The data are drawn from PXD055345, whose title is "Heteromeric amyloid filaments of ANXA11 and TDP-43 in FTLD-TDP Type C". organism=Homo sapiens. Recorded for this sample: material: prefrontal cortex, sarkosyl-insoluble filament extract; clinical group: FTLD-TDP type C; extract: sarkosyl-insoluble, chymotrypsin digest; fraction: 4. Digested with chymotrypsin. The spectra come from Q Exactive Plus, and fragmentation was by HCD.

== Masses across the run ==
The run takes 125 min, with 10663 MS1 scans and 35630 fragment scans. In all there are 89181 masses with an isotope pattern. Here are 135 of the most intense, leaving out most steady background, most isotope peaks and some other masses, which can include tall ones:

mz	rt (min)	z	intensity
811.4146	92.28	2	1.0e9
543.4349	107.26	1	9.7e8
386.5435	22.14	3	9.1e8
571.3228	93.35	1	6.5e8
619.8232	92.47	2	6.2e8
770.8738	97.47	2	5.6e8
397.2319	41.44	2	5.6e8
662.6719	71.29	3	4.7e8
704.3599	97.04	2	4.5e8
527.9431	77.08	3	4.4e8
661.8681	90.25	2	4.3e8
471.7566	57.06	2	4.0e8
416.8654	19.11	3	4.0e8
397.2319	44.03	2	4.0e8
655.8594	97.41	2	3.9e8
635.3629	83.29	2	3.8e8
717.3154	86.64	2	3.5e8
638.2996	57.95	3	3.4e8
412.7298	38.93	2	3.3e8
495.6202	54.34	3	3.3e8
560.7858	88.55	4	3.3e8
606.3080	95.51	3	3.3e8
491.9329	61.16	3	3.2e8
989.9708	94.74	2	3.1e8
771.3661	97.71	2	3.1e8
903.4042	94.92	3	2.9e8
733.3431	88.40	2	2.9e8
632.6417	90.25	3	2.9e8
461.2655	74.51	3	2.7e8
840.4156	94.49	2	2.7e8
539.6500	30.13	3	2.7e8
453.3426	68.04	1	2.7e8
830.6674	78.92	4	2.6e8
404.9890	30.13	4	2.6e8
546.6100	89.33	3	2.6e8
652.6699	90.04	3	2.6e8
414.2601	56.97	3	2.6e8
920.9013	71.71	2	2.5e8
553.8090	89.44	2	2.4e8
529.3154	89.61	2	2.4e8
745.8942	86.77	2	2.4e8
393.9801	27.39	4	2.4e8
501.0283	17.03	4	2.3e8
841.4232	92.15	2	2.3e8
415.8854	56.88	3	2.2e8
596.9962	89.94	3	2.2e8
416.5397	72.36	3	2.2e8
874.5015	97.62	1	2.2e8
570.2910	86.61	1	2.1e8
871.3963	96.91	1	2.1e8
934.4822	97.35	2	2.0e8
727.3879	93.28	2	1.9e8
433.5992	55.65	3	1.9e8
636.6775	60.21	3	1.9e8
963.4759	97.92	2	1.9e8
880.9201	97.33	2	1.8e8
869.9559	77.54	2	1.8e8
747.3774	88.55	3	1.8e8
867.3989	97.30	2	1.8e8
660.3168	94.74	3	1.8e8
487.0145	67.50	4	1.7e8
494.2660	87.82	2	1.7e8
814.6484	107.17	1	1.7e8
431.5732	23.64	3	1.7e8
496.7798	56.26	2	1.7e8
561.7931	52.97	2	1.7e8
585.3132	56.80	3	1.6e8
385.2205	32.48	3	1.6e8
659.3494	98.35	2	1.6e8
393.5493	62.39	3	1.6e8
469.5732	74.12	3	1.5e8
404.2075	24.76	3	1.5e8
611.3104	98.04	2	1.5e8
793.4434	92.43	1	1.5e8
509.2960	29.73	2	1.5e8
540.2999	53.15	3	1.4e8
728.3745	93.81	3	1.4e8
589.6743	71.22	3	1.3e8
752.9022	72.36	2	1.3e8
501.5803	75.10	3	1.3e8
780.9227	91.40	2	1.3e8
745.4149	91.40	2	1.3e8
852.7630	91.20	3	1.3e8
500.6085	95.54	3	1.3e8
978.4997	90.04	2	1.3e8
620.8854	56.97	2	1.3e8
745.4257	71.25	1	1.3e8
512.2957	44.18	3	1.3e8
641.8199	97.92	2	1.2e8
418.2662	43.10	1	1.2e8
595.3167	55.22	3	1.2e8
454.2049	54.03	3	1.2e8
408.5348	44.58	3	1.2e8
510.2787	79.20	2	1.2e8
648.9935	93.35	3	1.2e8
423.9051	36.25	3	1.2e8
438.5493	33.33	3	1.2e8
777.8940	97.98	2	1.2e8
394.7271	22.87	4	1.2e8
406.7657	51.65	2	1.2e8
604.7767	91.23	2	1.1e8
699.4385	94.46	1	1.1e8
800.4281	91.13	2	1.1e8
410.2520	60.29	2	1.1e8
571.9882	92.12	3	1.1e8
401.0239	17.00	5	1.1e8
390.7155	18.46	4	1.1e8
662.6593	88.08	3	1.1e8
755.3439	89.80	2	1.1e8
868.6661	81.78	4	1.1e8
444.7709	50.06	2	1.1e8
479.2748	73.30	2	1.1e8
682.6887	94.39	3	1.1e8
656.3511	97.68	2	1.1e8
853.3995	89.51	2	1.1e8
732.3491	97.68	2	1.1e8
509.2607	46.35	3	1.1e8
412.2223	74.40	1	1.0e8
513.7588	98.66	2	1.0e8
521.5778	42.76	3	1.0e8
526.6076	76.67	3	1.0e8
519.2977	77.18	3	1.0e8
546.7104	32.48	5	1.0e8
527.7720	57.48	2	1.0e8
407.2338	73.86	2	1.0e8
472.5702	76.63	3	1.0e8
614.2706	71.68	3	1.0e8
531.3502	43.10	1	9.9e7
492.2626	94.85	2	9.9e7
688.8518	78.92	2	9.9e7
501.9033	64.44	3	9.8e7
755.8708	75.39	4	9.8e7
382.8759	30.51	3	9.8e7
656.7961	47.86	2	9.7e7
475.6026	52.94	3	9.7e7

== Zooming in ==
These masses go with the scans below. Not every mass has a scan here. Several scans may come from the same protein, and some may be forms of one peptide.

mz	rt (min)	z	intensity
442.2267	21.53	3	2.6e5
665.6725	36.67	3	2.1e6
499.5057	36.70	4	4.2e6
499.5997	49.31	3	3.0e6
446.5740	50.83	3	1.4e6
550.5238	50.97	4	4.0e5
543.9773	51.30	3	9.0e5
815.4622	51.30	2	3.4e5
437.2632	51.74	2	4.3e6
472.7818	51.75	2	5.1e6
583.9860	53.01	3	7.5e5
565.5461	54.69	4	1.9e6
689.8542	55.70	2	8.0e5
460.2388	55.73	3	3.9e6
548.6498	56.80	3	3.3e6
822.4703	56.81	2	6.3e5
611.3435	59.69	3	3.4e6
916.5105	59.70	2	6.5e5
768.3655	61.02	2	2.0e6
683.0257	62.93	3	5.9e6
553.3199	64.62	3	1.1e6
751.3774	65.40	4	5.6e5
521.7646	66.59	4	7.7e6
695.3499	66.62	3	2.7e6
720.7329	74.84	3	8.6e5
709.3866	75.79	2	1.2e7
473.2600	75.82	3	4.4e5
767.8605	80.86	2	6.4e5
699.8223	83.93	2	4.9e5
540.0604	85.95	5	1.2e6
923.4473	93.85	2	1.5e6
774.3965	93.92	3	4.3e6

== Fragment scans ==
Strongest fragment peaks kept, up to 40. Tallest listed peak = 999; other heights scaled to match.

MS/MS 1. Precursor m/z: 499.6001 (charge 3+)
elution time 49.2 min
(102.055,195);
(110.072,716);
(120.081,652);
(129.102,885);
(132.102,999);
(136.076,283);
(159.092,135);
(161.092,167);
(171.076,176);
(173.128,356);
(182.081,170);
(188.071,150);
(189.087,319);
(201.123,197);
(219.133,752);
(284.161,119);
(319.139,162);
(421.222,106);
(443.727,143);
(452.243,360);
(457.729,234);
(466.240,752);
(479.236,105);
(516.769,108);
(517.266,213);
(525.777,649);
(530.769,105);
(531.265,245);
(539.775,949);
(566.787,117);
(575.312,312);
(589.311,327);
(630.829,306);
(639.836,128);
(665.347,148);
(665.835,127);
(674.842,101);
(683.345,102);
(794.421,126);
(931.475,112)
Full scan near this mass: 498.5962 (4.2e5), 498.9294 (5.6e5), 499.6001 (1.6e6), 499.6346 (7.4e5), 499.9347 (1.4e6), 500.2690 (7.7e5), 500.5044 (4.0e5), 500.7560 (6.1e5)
Ranking:
1) KTLNAHEHFVTSL (prob. 99%)
Source protein: Platelet-activating factor acetylhydrolase IB subunit beta (PAFAH1B1, P43034)
What each peak is:
132.102  y_1
219.133  y_2
794.421  b_7
931.475  b_8
466.240  b_8²⁺
539.775  b_9²⁺
589.311  b_10²⁺
639.836  b_11²⁺
683.345  b_12²⁺
201.123  y_2-H2O
457.729  b_8-NH3²⁺
530.769  b_9-H2O²⁺
531.265  b_9-NH3²⁺
630.829  b_11-H2O²⁺
674.842  b_12-NH3²⁺
161.092  internal TS-CO
171.076  internal TS-H2O
189.087  internal TS
102.055  imm(E)
110.072  imm(H)
120.081  imm(F)

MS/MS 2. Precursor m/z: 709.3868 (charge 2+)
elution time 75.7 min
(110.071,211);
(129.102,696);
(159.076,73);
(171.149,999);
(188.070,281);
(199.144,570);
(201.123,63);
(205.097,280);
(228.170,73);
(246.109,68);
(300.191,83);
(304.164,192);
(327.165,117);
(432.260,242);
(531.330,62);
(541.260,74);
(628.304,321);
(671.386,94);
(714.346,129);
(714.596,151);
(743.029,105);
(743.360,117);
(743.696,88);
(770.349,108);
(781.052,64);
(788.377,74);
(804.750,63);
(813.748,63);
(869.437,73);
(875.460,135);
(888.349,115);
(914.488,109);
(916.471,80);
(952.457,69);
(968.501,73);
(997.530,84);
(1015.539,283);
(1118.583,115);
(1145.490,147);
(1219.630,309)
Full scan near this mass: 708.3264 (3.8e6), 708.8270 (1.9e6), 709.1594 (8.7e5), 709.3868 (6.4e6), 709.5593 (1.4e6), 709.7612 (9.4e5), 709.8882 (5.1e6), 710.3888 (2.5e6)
Ranking:
1) VVTGSVDQTVKVW (prob. 99%)
Source protein: Platelet-activating factor acetylhydrolase IB subunit beta (PAFAH1B1, P43034)
What each peak is:
205.097  y_1
304.164  y_2
432.260  y_3
531.330  y_4
875.460  y_7
1118.583  y_10
1219.630  y_11
199.144  b_2
300.191  b_3
869.437  b_9-H2O
968.501  b_10-H2O
171.149  a_2
159.076  internal TG
201.123  internal VT
228.170  internal VK
246.109  internal TGS

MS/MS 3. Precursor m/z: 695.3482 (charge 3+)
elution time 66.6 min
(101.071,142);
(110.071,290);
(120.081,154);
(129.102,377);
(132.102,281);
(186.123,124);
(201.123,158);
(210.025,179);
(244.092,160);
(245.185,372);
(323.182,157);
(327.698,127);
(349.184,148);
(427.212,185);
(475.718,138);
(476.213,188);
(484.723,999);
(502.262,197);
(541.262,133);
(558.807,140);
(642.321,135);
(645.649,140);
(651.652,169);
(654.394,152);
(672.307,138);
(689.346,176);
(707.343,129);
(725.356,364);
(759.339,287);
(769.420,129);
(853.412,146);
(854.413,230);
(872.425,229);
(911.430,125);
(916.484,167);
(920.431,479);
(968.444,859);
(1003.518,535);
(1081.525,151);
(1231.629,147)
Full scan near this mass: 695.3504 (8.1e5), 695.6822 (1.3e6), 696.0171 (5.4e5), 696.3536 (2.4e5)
Ranking:
1) KGHTDSVQDISFDHSGKLL (prob. 99%)
Source protein: Platelet-activating factor acetylhydrolase IB subunit beta (PAFAH1B1, P43034)
What each peak is:
132.102  y_1
245.185  y_2
654.394  y_6
327.698  y_6²⁺
769.420  y_7
916.484  y_8
1003.518  y_9
502.262  y_9²⁺
558.807  y_10²⁺
1231.629  y_11
186.123  b_2
323.182  b_3
725.356  b_7
853.412  b_8
427.212  b_8²⁺
968.444  b_9
484.723  b_9²⁺
1081.525  b_10
541.262  b_10²⁺
920.431  b_17²⁺
872.425  y_16-H2O²⁺
707.343  b_7-H2O
475.718  b_9-H2O²⁺
476.213  b_9-NH3²⁺
911.430  b_17-H2O²⁺
689.346  precursor-H2O³⁺
201.123  internal IS
244.092  internal QD
101.071  imm(Q)
110.071  imm(H)
120.081  imm(F)

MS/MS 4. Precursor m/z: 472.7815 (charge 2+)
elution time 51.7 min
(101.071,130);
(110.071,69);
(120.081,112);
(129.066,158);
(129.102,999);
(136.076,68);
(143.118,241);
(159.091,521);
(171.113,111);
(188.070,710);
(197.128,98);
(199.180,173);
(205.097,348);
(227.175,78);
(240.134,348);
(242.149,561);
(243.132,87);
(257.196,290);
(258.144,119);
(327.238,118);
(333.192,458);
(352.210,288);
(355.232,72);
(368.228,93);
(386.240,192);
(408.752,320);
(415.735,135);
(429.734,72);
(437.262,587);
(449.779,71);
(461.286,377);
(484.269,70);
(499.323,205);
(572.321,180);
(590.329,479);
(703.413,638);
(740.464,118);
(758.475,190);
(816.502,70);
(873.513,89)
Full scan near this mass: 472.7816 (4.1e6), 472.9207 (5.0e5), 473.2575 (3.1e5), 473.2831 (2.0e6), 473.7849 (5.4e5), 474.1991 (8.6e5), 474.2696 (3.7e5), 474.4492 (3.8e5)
Ranking:
1) AGLLEKKW (prob. 99%)
Source protein: Platelet-activating factor acetylhydrolase IB subunit beta (PAFAH1B1, P43034)
What each peak is:
205.097  y_1
333.192  y_2
461.286  y_3
590.329  y_4
703.413  y_5
352.210  y_5²⁺
816.502  y_6
408.752  y_6²⁺
873.513  y_7
437.262  y_7²⁺
129.066  b_2
242.149  b_3
355.232  b_4
740.464  b_7
572.321  y_4-H2O
101.071  a_2
327.238  a_4
143.118  internal GL-CO
171.113  internal GL
199.180  internal LL-CO
227.175  internal LL
240.134  internal EK-H2O
243.132  internal LE
257.196  internal KK
258.144  internal EK
368.228  internal EKK-H2O
386.240  internal EKK
499.323  internal LEKK
159.091  imm(W)

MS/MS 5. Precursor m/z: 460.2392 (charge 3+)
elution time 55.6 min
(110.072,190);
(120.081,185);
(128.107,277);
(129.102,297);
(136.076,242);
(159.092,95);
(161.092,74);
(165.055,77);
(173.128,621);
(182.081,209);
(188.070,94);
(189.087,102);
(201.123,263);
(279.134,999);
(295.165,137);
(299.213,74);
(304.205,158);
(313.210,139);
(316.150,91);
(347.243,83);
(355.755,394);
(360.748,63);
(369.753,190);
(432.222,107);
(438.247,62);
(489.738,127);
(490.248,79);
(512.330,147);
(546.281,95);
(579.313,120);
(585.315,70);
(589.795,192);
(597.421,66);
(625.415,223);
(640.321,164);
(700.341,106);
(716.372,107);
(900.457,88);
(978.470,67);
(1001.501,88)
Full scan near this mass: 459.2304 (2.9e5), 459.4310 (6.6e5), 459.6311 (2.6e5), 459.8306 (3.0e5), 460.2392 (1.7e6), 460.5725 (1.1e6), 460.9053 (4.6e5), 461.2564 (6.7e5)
Ranking:
1) VTSLDFHKTAPY (prob. 99%)
Source protein: Platelet-activating factor acetylhydrolase IB subunit beta (PAFAH1B1, P43034)
What each peak is:
182.081  y_1
279.134  y_2
579.313  y_5
716.372  y_6
432.222  y_7²⁺
978.470  y_8
489.738  y_8²⁺
546.281  y_9²⁺
589.795  y_10²⁺
640.321  y_11²⁺
201.123  b_2
173.128  a_2
161.092  internal TS-CO
189.087  internal TS
316.150  internal SLD
438.247  internal HKTA
110.072  imm(H)
120.081  imm(F)
136.076  imm(Y)

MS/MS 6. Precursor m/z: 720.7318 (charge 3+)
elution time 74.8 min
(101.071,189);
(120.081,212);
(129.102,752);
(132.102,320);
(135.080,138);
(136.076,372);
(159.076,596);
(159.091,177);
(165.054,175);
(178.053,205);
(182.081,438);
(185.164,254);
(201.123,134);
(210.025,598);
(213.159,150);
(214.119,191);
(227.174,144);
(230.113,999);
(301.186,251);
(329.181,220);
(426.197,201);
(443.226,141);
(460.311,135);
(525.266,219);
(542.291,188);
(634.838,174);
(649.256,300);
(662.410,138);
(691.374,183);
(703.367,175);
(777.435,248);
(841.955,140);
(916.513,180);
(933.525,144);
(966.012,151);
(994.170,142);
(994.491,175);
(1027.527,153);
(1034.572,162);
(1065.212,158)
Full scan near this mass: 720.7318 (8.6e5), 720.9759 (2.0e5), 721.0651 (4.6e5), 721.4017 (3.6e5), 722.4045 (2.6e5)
Ranking:
1) TGAVNVAKGTVQTGVDTTKTVL (prob. 99%)
Source protein: Perilipin-4 (PLIN4, Q96Q06)
What each peak is:
132.102  y_1
460.311  y_4
662.410  y_6
777.435  y_7
933.525  y_9
1034.572  y_10
916.513  y_18²⁺
159.076  b_2
230.113  b_3
329.181  b_4
443.226  b_5
542.291  b_6
213.159  y_2-H2O
426.197  b_5-NH3
525.266  b_6-NH3
301.186  a_4
201.123  internal TV
214.119  internal VN
101.071  imm(Q)

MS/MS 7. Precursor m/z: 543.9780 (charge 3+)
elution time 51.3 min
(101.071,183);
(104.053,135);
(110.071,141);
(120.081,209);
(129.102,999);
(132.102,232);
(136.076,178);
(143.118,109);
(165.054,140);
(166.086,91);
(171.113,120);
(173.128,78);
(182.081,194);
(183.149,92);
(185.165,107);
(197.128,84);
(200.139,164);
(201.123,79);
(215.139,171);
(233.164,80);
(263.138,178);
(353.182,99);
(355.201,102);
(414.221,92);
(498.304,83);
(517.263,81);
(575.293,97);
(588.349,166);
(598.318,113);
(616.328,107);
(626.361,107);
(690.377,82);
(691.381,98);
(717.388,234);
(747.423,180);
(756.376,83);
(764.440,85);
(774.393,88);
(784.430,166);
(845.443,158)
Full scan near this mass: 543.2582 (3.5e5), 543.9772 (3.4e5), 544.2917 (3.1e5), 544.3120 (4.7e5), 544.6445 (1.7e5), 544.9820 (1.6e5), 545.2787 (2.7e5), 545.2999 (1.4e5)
Ranking:
1) VAKGAAQTGVDTAKTVL (prob. 90%)
Source protein: Perilipin-4 (PLIN4, Q96Q06)
What each peak is:
132.102  y_1
747.423  y_7
171.113  b_2
498.304  b_6
626.361  b_7
784.430  b_9
355.201  b_8-H2O²⁺
143.118  a_2
101.071  imm(Q)

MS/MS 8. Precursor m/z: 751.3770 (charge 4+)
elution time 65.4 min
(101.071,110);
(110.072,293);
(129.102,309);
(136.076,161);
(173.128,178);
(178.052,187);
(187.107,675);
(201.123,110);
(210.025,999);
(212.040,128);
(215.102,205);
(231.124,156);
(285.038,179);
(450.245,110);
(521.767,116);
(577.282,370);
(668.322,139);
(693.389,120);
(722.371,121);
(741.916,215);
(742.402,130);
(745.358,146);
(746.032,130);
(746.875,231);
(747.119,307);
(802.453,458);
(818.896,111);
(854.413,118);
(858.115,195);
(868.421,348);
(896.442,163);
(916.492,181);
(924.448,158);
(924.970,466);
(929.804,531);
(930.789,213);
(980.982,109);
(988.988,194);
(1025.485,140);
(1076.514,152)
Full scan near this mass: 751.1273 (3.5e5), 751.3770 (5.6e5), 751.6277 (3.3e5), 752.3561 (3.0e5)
Ranking:
1) DVTDSRITHQIVDRPGQQTSVIGRC(+57.02)Y at M+1 (prob. 90%)
Source protein: Pescadillo homolog (PES1, O00541)
What each peak is:
668.322  y_5
854.413  y_7
818.896  y_14²⁺
868.421  y_15²⁺
924.970  y_16²⁺
988.988  y_17²⁺
929.804  y_24³⁺
722.371  y_25⁴⁺
215.102  b_2
1025.485  b_9
577.282  b_10²⁺
187.107  a_2
746.875  precursor-NH3⁴⁺
173.128  internal VT-CO
201.123  internal VT
101.071  imm(Q)
110.072  imm(H)
136.076  imm(Y)
747.119  precursor-NH3⁴⁺+i

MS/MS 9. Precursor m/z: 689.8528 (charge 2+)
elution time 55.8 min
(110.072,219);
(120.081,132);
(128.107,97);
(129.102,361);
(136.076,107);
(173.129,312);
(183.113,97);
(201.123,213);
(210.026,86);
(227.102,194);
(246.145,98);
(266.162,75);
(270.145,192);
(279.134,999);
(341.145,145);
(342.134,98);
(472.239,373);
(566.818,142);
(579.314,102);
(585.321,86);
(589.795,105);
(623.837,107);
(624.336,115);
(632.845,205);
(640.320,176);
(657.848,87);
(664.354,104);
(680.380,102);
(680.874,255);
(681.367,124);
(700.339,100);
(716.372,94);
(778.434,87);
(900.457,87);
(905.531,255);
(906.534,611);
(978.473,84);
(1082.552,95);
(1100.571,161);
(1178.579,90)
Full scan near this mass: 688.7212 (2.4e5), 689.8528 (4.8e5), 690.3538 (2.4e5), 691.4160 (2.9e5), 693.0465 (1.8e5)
Same neutral mass as scan 5, in a different charge state and at about the same time. Shared peaks include scan 5's b_2, y_2, y_5, y_6, y_8, y_10²⁺ and y_11²⁺.
Ranking:
1) VTSLDFHKTAPY (prob. 99%)
Source protein: Platelet-activating factor acetylhydrolase IB subunit beta (PAFAH1B1, P43034)
What each peak is:
279.134  y_2
579.314  y_5
716.372  y_6
978.473  y_8
1178.579  y_10
589.795  y_10²⁺
640.320  y_11²⁺
201.123  b_2
1100.571  b_10
183.113  b_2-H2O
270.145  b_3-H2O
173.129  a_2
266.162  internal HK
110.072  imm(H)
120.081  imm(F)
136.076  imm(Y)

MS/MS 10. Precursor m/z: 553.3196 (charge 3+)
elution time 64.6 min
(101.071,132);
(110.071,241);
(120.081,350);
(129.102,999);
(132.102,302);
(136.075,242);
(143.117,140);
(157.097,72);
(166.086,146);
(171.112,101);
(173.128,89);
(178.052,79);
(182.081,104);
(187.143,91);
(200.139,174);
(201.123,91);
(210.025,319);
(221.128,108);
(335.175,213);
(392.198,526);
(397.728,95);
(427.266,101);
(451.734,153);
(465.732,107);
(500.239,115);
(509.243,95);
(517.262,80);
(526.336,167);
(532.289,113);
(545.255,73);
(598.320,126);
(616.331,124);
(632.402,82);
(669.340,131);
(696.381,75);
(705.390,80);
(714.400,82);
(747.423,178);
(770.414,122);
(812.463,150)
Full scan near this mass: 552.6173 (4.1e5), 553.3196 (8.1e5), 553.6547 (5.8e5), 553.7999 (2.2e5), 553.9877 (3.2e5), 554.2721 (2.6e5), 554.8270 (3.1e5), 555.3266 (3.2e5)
Ranking:
1) VAKGAVQTGVDTAKTVL (prob. 99%)
Source protein: Perilipin-4 (PLIN4, Q96Q06)
What each peak is:
132.102  y_1
632.402  y_6
747.423  y_7
171.112  b_2
427.266  b_5
526.336  b_6
812.463  b_9
714.400  b_15²⁺
397.728  b_9-H2O²⁺
705.390  b_15-H2O²⁺
143.117  a_2
101.071  imm(Q)

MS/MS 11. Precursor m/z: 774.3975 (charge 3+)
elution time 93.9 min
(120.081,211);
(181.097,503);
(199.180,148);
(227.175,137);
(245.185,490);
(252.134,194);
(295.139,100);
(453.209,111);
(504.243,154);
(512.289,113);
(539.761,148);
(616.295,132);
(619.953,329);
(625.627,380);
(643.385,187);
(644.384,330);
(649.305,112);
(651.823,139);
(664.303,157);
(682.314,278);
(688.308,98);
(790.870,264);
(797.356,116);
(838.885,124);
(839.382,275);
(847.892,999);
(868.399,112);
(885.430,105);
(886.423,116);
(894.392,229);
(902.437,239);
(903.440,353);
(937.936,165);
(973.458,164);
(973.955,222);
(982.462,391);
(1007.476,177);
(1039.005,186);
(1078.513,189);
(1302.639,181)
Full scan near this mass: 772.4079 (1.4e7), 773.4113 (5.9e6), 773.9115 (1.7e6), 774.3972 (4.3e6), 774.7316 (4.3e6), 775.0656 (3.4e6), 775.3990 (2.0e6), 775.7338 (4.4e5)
Ranking:
1) ESVHGTAPDIAGKDMANPTALLL (prob. 90%)
Source protein: Isocitrate dehydrogenase [NAD] subunit alpha, mitochondrial (IDH3A, P50213)
What each peak is:
245.185  y_2
453.209  b_4
682.314  b_7
894.392  b_9
1007.476  b_10
504.243  b_10²⁺
1078.513  b_11
539.761  b_11²⁺
790.870  b_16²⁺
847.892  b_17²⁺
982.462  b_20²⁺
1039.005  b_21²⁺
227.175  y_2-H2O
664.303  b_7-H2O
838.885  b_17-H2O²⁺
839.382  b_17-NH3²⁺
937.936  b_19-H2O²⁺
973.458  b_20-H2O²⁺
973.955  b_20-NH3²⁺

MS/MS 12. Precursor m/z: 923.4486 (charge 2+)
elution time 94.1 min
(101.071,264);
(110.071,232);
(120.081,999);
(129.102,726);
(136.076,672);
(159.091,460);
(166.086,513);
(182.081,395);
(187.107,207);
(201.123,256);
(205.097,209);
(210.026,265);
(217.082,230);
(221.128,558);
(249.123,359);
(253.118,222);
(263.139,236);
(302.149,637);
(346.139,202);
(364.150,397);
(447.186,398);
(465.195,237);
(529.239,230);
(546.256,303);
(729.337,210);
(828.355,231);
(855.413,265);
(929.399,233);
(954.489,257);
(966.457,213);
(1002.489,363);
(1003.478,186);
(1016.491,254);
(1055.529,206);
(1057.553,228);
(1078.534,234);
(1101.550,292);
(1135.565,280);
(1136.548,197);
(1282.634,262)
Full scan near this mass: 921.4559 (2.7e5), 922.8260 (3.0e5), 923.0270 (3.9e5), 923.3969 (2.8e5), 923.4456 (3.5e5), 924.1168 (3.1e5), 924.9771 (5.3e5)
Ranking:
1) TFDTVFGPESKQLDVY (prob. 90%)
Source protein: Kinesin-like protein KIF3A (KIF3A, Q9Y496)
What each peak is:
182.081  y_1
1078.534  y_9
1135.565  y_10
1282.634  y_11
249.123  b_2
364.150  b_3
465.195  b_4
263.139  y_2-H2O
346.139  b_3-H2O
447.186  b_4-H2O
546.256  b_5-H2O
221.128  a_2
201.123  internal TV
205.097  internal FG
217.082  internal DT
302.149  internal FGP
101.071  imm(Q)
120.081  imm(F)
136.076  imm(Y)

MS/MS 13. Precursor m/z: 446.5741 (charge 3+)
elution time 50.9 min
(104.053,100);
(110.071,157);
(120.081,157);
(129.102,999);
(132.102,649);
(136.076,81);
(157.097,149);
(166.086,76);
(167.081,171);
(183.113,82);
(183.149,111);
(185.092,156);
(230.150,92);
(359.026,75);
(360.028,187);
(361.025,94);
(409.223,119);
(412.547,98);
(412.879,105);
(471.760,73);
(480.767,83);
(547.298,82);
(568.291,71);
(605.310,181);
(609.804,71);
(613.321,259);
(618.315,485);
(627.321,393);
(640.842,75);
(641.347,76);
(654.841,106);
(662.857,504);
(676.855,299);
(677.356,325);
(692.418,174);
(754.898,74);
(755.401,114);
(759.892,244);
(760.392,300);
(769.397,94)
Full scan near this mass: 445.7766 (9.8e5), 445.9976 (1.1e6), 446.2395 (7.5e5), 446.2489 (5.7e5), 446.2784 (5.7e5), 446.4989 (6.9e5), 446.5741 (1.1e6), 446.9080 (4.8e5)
Ranking:
1) LAAGSTRFC(+57.02)AGIL at M+1 (prob. 45%)
2) KTPIAAGHPSMNL at M+1 (prob. 15%)
What each peak is (first sequence):
132.102  y_1
568.291  y_11-NH3²⁺
120.081  imm(F)

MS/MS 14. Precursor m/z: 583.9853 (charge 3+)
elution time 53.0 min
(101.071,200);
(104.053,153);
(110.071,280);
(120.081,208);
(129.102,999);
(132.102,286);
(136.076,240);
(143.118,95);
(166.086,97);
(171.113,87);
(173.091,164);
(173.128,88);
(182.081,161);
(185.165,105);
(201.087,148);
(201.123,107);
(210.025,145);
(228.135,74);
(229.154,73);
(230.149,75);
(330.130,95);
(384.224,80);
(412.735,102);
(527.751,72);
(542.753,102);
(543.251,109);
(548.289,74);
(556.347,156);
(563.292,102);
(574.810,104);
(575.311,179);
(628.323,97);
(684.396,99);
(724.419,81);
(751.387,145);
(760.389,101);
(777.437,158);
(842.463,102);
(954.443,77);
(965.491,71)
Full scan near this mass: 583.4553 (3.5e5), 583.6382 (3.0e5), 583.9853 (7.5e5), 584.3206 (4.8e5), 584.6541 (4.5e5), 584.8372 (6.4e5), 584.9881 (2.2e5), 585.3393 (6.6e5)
Ranking:
1) VAKGTVQTGMDTTKTVL (prob. 99%)
Source protein: Perilipin-4 (PLIN4, Q96Q06)
What each peak is:
132.102  y_1
777.437  y_7
965.491  y_9
171.113  b_2
556.347  b_6
684.396  b_7
842.463  b_9
760.389  b_15²⁺
384.224  b_8-H2O²⁺
412.735  b_9-H2O²⁺
751.387  b_15-H2O²⁺
143.118  a_2
101.071  imm(Q)
104.053  imm(M)

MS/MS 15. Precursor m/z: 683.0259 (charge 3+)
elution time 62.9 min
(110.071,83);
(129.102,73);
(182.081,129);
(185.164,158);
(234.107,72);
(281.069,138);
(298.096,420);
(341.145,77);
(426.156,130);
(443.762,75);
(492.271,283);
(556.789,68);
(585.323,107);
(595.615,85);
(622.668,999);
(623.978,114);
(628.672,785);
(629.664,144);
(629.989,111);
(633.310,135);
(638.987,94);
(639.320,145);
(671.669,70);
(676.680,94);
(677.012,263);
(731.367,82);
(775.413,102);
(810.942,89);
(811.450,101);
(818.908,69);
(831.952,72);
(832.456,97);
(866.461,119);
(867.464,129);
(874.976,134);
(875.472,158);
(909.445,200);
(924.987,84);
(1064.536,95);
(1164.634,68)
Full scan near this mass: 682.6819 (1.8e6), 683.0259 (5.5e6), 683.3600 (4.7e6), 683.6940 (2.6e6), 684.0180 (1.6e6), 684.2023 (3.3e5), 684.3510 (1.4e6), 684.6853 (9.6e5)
Ranking:
1) VLSQRQRDELNRAIADY (prob. 60%)
Source protein: Platelet-activating factor acetylhydrolase IB subunit beta (PAFAH1B1, P43034), if the peptide is right
What each peak is:
182.081  y_1
1064.536  y_9
492.271  b_8²⁺
556.789  b_9²⁺
909.445  y_15-NH3²⁺
775.413  b_13-NH3²⁺
831.952  b_14-NH3²⁺
867.464  b_15-NH3²⁺
924.987  b_16-NH3²⁺
185.164  a_2
677.012  precursor-H2O³⁺
832.456  b_14-NH3²⁺+i

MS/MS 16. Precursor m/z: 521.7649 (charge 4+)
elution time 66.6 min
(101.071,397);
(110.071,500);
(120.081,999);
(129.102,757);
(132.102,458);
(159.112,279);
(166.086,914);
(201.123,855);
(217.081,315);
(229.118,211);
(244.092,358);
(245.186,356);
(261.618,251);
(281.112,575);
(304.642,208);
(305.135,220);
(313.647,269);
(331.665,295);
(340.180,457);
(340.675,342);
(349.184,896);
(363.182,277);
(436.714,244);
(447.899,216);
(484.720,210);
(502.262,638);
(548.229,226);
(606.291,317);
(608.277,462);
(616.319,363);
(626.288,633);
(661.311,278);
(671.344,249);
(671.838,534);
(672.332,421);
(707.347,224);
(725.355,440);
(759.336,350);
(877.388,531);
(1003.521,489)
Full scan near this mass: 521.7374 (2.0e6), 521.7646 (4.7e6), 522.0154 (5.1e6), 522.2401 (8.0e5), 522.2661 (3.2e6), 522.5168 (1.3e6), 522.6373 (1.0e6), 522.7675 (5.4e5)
The same neutral mass as scan 3, in a different charge state and at about the same time. Recurring here: that scan's b_7, b_9²⁺, y_1, y_2, y_9 and y_9²⁺.
Ranking:
1) KGHTDSVQDISFDHSGKLL (prob. 90%)
Source protein: Platelet-activating factor acetylhydrolase IB subunit beta (PAFAH1B1, P43034)
What each peak is:
132.102  y_1
245.186  y_2
1003.521  y_9
502.262  y_9²⁺
616.319  y_11²⁺
626.288  b_6
313.647  b_6²⁺
725.355  b_7
363.182  b_7²⁺
484.720  b_9²⁺
671.344  y_12-H2O²⁺
671.838  y_12-NH3²⁺
261.618  b_5-NH3²⁺
608.277  b_6-H2O
304.642  b_6-H2O²⁺
305.135  b_6-NH3²⁺
707.347  b_7-H2O
201.123  internal IS
217.081  internal TD
229.118  internal DI
244.092  internal QD
101.071  imm(Q)
110.071  imm(H)
120.081  imm(F)

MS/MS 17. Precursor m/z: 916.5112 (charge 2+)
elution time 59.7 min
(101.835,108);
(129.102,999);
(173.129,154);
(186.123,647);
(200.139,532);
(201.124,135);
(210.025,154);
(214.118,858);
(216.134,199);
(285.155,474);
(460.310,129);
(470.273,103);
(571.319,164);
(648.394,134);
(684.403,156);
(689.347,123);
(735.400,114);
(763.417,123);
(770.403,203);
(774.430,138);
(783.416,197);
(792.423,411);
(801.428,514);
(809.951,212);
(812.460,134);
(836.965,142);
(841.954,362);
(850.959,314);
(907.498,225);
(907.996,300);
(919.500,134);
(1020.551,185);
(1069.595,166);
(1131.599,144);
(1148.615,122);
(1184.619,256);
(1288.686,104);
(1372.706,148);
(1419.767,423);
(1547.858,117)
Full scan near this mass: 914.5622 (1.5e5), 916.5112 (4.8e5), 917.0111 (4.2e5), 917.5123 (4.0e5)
Ranking:
1) NVAKGTIQTGVDTSKTVL (prob. 99%)
Source protein: Perilipin-4 (PLIN4, Q96Q06)
What each peak is:
460.310  y_4
648.394  y_6
763.417  y_7
919.500  y_9
1020.551  y_10
1148.615  y_11
1419.767  y_14
1547.858  y_15
774.430  y_15²⁺
809.951  y_16²⁺
214.118  b_2
285.155  b_3
470.273  b_5
571.319  b_6
684.403  b_7
812.460  b_8
1069.595  b_11
1184.619  b_12
1372.706  b_14
801.428  b_16²⁺
850.959  b_17²⁺
1131.599  y_11-NH3
792.423  b_16-H2O²⁺
841.954  b_17-H2O²⁺
186.123  a_2
907.498  precursor-H2O²⁺
907.996  precursor-NH3²⁺
173.129  internal TV-CO
200.139  internal AK
201.124  internal TV
216.134  internal SK

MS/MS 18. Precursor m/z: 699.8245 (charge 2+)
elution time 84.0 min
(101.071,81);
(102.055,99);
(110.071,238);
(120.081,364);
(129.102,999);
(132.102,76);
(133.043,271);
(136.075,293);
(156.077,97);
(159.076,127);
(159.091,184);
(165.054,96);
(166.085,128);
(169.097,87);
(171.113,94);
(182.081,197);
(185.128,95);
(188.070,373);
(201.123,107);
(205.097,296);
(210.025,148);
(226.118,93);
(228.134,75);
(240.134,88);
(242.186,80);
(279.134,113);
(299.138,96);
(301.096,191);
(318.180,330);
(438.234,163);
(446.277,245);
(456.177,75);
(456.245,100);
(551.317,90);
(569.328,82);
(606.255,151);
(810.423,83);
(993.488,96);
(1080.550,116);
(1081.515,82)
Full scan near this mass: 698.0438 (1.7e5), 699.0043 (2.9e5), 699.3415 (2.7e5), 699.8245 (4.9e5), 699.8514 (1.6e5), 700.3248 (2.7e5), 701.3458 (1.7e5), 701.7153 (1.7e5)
Ranking:
1) ASC(+57.02)SADM(+15.99)TIKLW (prob. 99%)
Source protein: Platelet-activating factor acetylhydrolase IB subunit beta (PAFAH1B1, P43034)
What each peak is:
205.097  y_1
318.180  y_2
446.277  y_3
1080.550  y_9
159.076  b_2
301.096  b_3-H2O
133.043  imm(C(cam))
159.091  imm(W)

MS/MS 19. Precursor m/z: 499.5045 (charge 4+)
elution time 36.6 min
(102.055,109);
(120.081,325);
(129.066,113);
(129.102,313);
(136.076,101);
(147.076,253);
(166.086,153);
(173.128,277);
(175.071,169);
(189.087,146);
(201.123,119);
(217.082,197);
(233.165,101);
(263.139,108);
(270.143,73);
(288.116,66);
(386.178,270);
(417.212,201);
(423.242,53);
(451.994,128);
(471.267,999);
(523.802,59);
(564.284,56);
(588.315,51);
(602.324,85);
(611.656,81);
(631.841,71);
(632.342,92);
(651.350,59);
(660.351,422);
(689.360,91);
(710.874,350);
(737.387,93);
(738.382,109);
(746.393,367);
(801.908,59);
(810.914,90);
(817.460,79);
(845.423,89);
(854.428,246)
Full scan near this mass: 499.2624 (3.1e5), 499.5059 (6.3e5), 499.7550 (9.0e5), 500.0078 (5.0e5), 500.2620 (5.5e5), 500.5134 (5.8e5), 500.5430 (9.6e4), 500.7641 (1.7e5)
Ranking:
1) SSISEATGSETKKSGKPGPF (prob. 99%)
Source protein: Platelet-activating factor acetylhydrolase IB subunit beta (PAFAH1B1, P43034)
What each peak is:
166.086  y_1
263.139  y_2
417.212  y_4
602.324  y_6
689.360  y_7
817.460  y_8
523.802  y_10²⁺
631.841  y_12²⁺
660.351  y_13²⁺
710.874  y_14²⁺
746.393  y_15²⁺
810.914  y_16²⁺
854.428  y_17²⁺
175.071  b_2
651.350  y_13-H2O²⁺
737.387  y_15-H2O²⁺
801.908  y_16-H2O²⁺
845.423  y_17-H2O²⁺
270.143  b_3-H2O
147.076  a_2
173.128  internal SI-CO
189.087  internal SE-CO
201.123  internal SI
217.082  internal SE
288.116  internal SEA
102.055  imm(E)
120.081  imm(F)
632.342  y_12²⁺+i

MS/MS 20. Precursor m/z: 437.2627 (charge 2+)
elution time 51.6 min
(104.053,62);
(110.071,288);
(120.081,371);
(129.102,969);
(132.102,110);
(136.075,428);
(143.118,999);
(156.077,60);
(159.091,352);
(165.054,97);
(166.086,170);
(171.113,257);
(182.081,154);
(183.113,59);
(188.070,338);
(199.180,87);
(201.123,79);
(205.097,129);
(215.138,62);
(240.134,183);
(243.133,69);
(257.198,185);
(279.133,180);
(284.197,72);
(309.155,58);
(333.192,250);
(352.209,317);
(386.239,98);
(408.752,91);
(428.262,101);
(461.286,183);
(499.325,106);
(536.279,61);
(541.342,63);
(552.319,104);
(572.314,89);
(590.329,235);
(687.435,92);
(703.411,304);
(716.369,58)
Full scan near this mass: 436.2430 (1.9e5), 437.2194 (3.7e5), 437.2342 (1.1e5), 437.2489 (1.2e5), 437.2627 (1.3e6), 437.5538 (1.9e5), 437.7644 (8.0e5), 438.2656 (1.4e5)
Relative to scan 4, this peptide measures about 71.04 Da lighter. The two peak together, so the shorter may have broken off the longer in the ion source. Shared peaks include scan 4's y_1, y_2, y_3, y_4, y_5, y_5²⁺ and y_6²⁺. Shifted by that mass: scan 4's b_3 to 171.113 (b_2 here), b_4 to 284.197 (b_3 here).
Ranking:
1) GLLEKKW (prob. 99%)
Source protein: Platelet-activating factor acetylhydrolase IB subunit beta (PAFAH1B1, P43034)
What each peak is:
205.097  y_1
333.192  y_2
461.286  y_3
590.329  y_4
703.411  y_5
352.209  y_5²⁺
408.752  y_6²⁺
171.113  b_2
284.197  b_3
572.314  y_4-H2O
143.118  a_2
428.262  precursor-H2O²⁺
215.138  internal LE-CO
243.133  internal LE
257.198  internal KK
386.239  internal EKK
499.325  internal LEKK
159.091  imm(W)

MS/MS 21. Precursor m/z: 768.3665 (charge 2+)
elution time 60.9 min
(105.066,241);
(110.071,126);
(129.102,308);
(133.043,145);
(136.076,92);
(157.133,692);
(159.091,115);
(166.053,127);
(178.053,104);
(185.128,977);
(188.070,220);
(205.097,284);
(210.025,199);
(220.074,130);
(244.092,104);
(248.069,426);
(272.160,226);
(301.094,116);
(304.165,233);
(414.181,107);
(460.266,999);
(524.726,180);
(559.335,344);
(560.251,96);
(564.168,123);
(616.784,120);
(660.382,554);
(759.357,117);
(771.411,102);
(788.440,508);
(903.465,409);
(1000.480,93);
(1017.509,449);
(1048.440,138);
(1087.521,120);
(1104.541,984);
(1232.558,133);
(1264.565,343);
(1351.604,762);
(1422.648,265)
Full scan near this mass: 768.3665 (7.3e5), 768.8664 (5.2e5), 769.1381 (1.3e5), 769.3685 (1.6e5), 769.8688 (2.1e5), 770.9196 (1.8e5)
Ranking:
1) IASC(+57.02)SNDQTVRVW (prob. 99%)
Source protein: Platelet-activating factor acetylhydrolase IB subunit beta (PAFAH1B1, P43034)
What each peak is:
205.097  y_1
304.165  y_2
460.266  y_3
559.335  y_4
660.382  y_5
788.440  y_6
903.465  y_7
1017.509  y_8
1104.541  y_9
1264.565  y_10
1351.604  y_11
1422.648  y_12
185.128  b_2
272.160  b_3
1232.558  b_11
616.784  b_11²⁺
771.411  y_6-NH3
1000.480  y_8-NH3
1087.521  y_9-NH3
414.181  b_4-H2O
157.133  a_2
759.357  precursor-H2O²⁺
220.074  internal SC(+57.02)-CO
244.092  internal DQ
248.069  internal SC(+57.02)
133.043  imm(C(cam))
159.091  imm(W)

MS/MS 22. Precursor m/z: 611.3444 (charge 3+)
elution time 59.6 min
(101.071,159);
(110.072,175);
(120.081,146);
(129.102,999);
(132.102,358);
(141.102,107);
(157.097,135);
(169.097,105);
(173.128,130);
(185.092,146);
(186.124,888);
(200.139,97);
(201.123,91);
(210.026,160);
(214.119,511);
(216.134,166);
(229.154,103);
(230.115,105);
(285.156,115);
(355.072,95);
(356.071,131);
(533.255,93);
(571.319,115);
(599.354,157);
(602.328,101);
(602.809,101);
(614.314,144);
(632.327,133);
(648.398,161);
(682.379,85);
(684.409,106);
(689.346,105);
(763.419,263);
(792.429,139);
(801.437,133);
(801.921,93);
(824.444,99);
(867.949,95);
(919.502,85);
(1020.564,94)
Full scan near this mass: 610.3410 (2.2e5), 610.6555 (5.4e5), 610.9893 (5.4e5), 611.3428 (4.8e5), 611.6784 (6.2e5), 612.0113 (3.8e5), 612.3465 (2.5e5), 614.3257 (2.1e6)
Same neutral mass as scan 17, at another charge and at about the same time. The peaks in common include scan 17's b_3, b_6, b_7, b_16²⁺, y_6, y_7, y_9 and y_10.
Ranking:
1) NVAKGTIQTGVDTSKTVL (prob. 99%)
Source protein: Perilipin-4 (PLIN4, Q96Q06)
What each peak is:
132.102  y_1
648.398  y_6
763.419  y_7
919.502  y_9
1020.564  y_10
214.119  b_2
285.156  b_3
571.319  b_6
684.409  b_7
801.437  b_16²⁺
792.429  b_16-H2O²⁺
186.124  a_2
129.102  internal GV-CO
157.097  internal GV
173.128  internal TV-CO
200.139  internal AK
201.123  internal TV
216.134  internal SK
230.115  internal QT
101.071  imm(Q)

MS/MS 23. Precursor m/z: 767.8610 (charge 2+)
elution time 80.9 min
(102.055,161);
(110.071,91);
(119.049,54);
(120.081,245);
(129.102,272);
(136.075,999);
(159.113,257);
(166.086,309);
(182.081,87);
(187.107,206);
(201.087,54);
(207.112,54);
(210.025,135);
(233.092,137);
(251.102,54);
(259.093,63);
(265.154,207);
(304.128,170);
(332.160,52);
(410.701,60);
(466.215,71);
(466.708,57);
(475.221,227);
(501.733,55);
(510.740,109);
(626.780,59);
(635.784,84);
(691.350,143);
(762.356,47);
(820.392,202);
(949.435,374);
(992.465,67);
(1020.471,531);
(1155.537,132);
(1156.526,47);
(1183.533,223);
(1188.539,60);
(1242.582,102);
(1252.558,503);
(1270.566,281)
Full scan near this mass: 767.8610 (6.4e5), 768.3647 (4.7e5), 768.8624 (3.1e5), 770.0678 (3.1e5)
Ranking:
1) LRSNGYEEAYSVF (prob. 99%)
Source protein: Platelet-activating factor acetylhydrolase IB subunit beta (PAFAH1B1, P43034)
What each peak is:
166.086  y_1
265.154  y_2
691.350  b_6
820.392  b_7
410.701  b_7²⁺
949.435  b_8
475.221  b_8²⁺
1020.471  b_9
510.740  b_9²⁺
1183.533  b_10
1270.566  b_11
635.784  b_11²⁺
466.215  b_8-H2O²⁺
466.708  b_8-NH3²⁺
501.733  b_9-H2O²⁺
1252.558  b_11-H2O
626.780  b_11-H2O²⁺
1155.537  a_10
159.113  internal SV-CO
187.107  internal SV
201.087  internal EA
233.092  internal YS-H2O
251.102  internal YS
259.093  internal EE
102.055  imm(E)
120.081  imm(F)
136.075  imm(Y)

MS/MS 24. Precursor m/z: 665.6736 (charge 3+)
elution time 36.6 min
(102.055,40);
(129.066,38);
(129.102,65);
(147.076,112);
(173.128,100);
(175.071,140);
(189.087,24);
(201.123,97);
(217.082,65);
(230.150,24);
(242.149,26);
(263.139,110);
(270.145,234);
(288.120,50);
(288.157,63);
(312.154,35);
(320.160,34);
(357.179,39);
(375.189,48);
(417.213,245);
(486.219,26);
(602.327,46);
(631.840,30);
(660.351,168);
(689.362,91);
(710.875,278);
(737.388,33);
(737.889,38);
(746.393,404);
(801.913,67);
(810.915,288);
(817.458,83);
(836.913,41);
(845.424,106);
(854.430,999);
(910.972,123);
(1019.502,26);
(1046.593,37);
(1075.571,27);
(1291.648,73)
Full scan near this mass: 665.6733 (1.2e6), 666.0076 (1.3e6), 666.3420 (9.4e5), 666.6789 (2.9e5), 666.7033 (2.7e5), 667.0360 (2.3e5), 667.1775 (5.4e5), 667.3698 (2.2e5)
Same neutral mass as scan 19, at another charge and at about the same time. The peaks in common include that scan's y_7, y_8, y_12²⁺, y_13²⁺, y_14²⁺, y_15²⁺, y_16²⁺ and y_17²⁺.
Ranking:
1) SSISEATGSETKKSGKPGPF (prob. 99%)
Source protein: Platelet-activating factor acetylhydrolase IB subunit beta (PAFAH1B1, P43034)
What each peak is:
263.139  y_2
320.160  y_3
417.213  y_4
602.327  y_6
689.362  y_7
817.458  y_8
1046.593  y_10
631.840  y_12²⁺
660.351  y_13²⁺
710.875  y_14²⁺
746.393  y_15²⁺
810.915  y_16²⁺
854.430  y_17²⁺
910.972  y_18²⁺
175.071  b_2
288.157  b_3
375.189  b_4
737.388  y_15-H2O²⁺
801.913  y_16-H2O²⁺
845.424  y_17-H2O²⁺
270.145  b_3-H2O
357.179  b_4-H2O
486.219  b_5-H2O
147.076  a_2
173.128  internal SI-CO
189.087  internal SE-CO
201.123  internal SI
217.082  internal SE
230.150  internal TK
288.120  internal SEA
102.055  imm(E)
737.889  y_15-H2O²⁺+i

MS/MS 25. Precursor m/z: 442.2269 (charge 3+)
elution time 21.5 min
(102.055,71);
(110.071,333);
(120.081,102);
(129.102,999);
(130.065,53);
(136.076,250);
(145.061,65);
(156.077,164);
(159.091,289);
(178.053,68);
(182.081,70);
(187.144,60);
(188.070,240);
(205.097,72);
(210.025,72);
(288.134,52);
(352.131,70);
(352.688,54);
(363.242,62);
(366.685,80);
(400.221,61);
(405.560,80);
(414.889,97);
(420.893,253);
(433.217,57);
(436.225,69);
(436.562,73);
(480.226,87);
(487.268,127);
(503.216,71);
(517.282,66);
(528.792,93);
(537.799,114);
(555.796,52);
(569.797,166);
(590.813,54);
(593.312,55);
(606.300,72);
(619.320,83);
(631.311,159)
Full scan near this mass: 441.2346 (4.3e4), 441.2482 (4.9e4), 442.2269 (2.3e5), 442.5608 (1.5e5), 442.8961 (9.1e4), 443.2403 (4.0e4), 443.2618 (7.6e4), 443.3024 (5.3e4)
Ranking:
1) SGSRDKTIKM(+15.99)W (prob. 99%)
Source protein: Platelet-activating factor acetylhydrolase IB subunit beta (PAFAH1B1, P43034)
What each peak is:
205.097  y_1
352.131  y_2
480.226  y_3
593.312  y_4
590.813  y_9²⁺
619.320  y_10²⁺
145.061  b_2
503.216  b_5
631.311  b_6
366.685  b_7²⁺
487.268  b_9²⁺
288.134  y_2-CH4SO
420.893  precursor-CH4SO³⁺
436.225  precursor-H2O³⁺
159.091  imm(W)
436.562  precursor-H2O³⁺+i

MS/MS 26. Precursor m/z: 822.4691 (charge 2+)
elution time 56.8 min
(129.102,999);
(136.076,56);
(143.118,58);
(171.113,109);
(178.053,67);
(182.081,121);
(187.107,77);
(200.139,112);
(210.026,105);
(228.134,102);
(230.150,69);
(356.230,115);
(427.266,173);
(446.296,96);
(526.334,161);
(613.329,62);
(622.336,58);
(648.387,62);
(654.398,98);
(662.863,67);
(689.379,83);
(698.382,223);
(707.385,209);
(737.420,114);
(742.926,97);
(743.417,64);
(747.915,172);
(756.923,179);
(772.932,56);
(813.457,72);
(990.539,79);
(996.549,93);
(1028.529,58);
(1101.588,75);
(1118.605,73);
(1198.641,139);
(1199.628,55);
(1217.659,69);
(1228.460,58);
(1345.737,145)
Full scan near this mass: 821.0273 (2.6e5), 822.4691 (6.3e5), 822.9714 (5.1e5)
Ranking:
1) VAKGAVQGGLDTTKSVL (prob. 99%)
Source protein: Perilipin-4 (PLIN4, Q96Q06)
What each peak is:
446.296  y_4
648.387  y_6
990.539  y_10
1118.605  y_11
1217.659  y_12
1345.737  y_14
737.420  y_15²⁺
772.932  y_16²⁺
171.113  b_2
356.230  b_4
427.266  b_5
526.334  b_6
654.398  b_7
996.549  b_11
1198.641  b_13
707.385  b_15²⁺
756.923  b_16²⁺
1101.588  y_11-NH3
698.382  b_15-H2O²⁺
747.915  b_16-H2O²⁺
143.118  a_2
813.457  precursor-H2O²⁺
187.107  internal SV
200.139  internal AK
228.134  internal VQ
230.150  internal TK

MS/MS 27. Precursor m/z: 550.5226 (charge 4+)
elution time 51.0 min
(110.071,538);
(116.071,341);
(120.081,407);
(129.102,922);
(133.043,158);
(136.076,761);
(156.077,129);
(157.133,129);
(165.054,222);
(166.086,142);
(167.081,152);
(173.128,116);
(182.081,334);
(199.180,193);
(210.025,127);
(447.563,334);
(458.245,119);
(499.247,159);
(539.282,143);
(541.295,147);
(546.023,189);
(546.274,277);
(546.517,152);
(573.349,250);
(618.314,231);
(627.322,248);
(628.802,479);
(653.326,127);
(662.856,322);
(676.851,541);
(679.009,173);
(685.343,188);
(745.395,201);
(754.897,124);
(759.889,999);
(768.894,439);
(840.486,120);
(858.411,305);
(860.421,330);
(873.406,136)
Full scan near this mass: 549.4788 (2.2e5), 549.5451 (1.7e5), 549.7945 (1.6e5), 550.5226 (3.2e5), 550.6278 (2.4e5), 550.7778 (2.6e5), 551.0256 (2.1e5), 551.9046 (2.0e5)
Ranking:
1) NKKNANC(+57.02)LATSHDGDVRIW (prob. 90%)
Source protein: GATOR2 complex protein WDR59 (WDR59, Q6PJI9)
What each peak is:
573.349  y_4
745.395  y_6
860.421  y_7
499.247  y_8²⁺
628.802  y_11²⁺
685.343  y_12²⁺
546.023  precursor-H2O⁴⁺
110.071  imm(H)
133.043  imm(C(cam))
546.274  precursor-H2O⁴⁺+i

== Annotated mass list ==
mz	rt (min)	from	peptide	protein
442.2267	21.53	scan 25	SGSRDKTIKM(+15.99)W	PAFAH1B1
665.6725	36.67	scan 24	SSISEATGSETKKSGKPGPF	PAFAH1B1
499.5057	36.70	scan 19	SSISEATGSETKKSGKPGPF	PAFAH1B1
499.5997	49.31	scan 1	KTLNAHEHFVTSL	PAFAH1B1
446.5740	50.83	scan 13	LAAGSTRFC(+57.02)AGIL at M+1 (only a guess)	-
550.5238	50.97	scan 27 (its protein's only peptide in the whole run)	NKKNANC(+57.02)LATSHDGDVRIW	WDR59 (rests on one peptide)
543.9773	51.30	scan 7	VAKGAAQTGVDTAKTVL	PLIN4
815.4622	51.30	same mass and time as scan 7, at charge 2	VAKGAAQTGVDTAKTVL	PLIN4
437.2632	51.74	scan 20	GLLEKKW	PAFAH1B1
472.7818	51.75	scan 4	AGLLEKKW	PAFAH1B1
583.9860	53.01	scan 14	VAKGTVQTGMDTTKTVL	PLIN4
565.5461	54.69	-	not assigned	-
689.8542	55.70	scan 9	VTSLDFHKTAPY	PAFAH1B1
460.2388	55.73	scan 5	VTSLDFHKTAPY	PAFAH1B1
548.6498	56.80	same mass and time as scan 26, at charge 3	VAKGAVQGGLDTTKSVL	PLIN4
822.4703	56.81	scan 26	VAKGAVQGGLDTTKSVL	PLIN4
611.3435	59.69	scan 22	NVAKGTIQTGVDTSKTVL	PLIN4
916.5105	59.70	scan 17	NVAKGTIQTGVDTSKTVL	PLIN4
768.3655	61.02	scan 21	IASC(+57.02)SNDQTVRVW	PAFAH1B1
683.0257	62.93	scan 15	VLSQRQRDELNRAIADY (uncertain)	PAFAH1B1, if the peptide is right
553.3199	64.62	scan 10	VAKGAVQTGVDTAKTVL	PLIN4
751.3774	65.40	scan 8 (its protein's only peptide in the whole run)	DVTDSRITHQIVDRPGQQTSVIGRC(+57.02)Y at M+1	PES1 (rests on one peptide)
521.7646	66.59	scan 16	KGHTDSVQDISFDHSGKLL	PAFAH1B1
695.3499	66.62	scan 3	KGHTDSVQDISFDHSGKLL	PAFAH1B1
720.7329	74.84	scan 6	TGAVNVAKGTVQTGVDTTKTVL	PLIN4
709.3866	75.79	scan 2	VVTGSVDQTVKVW	PAFAH1B1
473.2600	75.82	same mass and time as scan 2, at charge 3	VVTGSVDQTVKVW	PAFAH1B1
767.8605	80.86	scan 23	LRSNGYEEAYSVF	PAFAH1B1
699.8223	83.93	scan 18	ASC(+57.02)SADM(+15.99)TIKLW	PAFAH1B1
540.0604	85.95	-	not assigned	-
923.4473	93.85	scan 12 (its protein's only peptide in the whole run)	TFDTVFGPESKQLDVY	KIF3A (rests on one peptide)
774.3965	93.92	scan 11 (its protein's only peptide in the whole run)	ESVHGTAPDIAGKDMANPTALLL	IDH3A (rests on one peptide)

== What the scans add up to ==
- Scans 1, 2, 3, 4, 5, 9, 16, 18, 19, 20, 21, 23, 24 and 25: 11 peptides of Platelet-activating factor acetylhydrolase IB subunit beta (PAFAH1B1, P43034). These scans cover residues 19-31, 48-55, 147-177, 249-261, 291-310, 313-323 and 374-407 of its 410 residues. Scan 15 may belong here too.
- Scans 6, 7, 10, 14, 17, 22 and 26: 6 peptides of Perilipin-4 (PLIN4, Q96Q06). These scans cover residues 280-297, 479-495, 507-528, 578-594, 611-627 and 677-693 of its 1371 residues.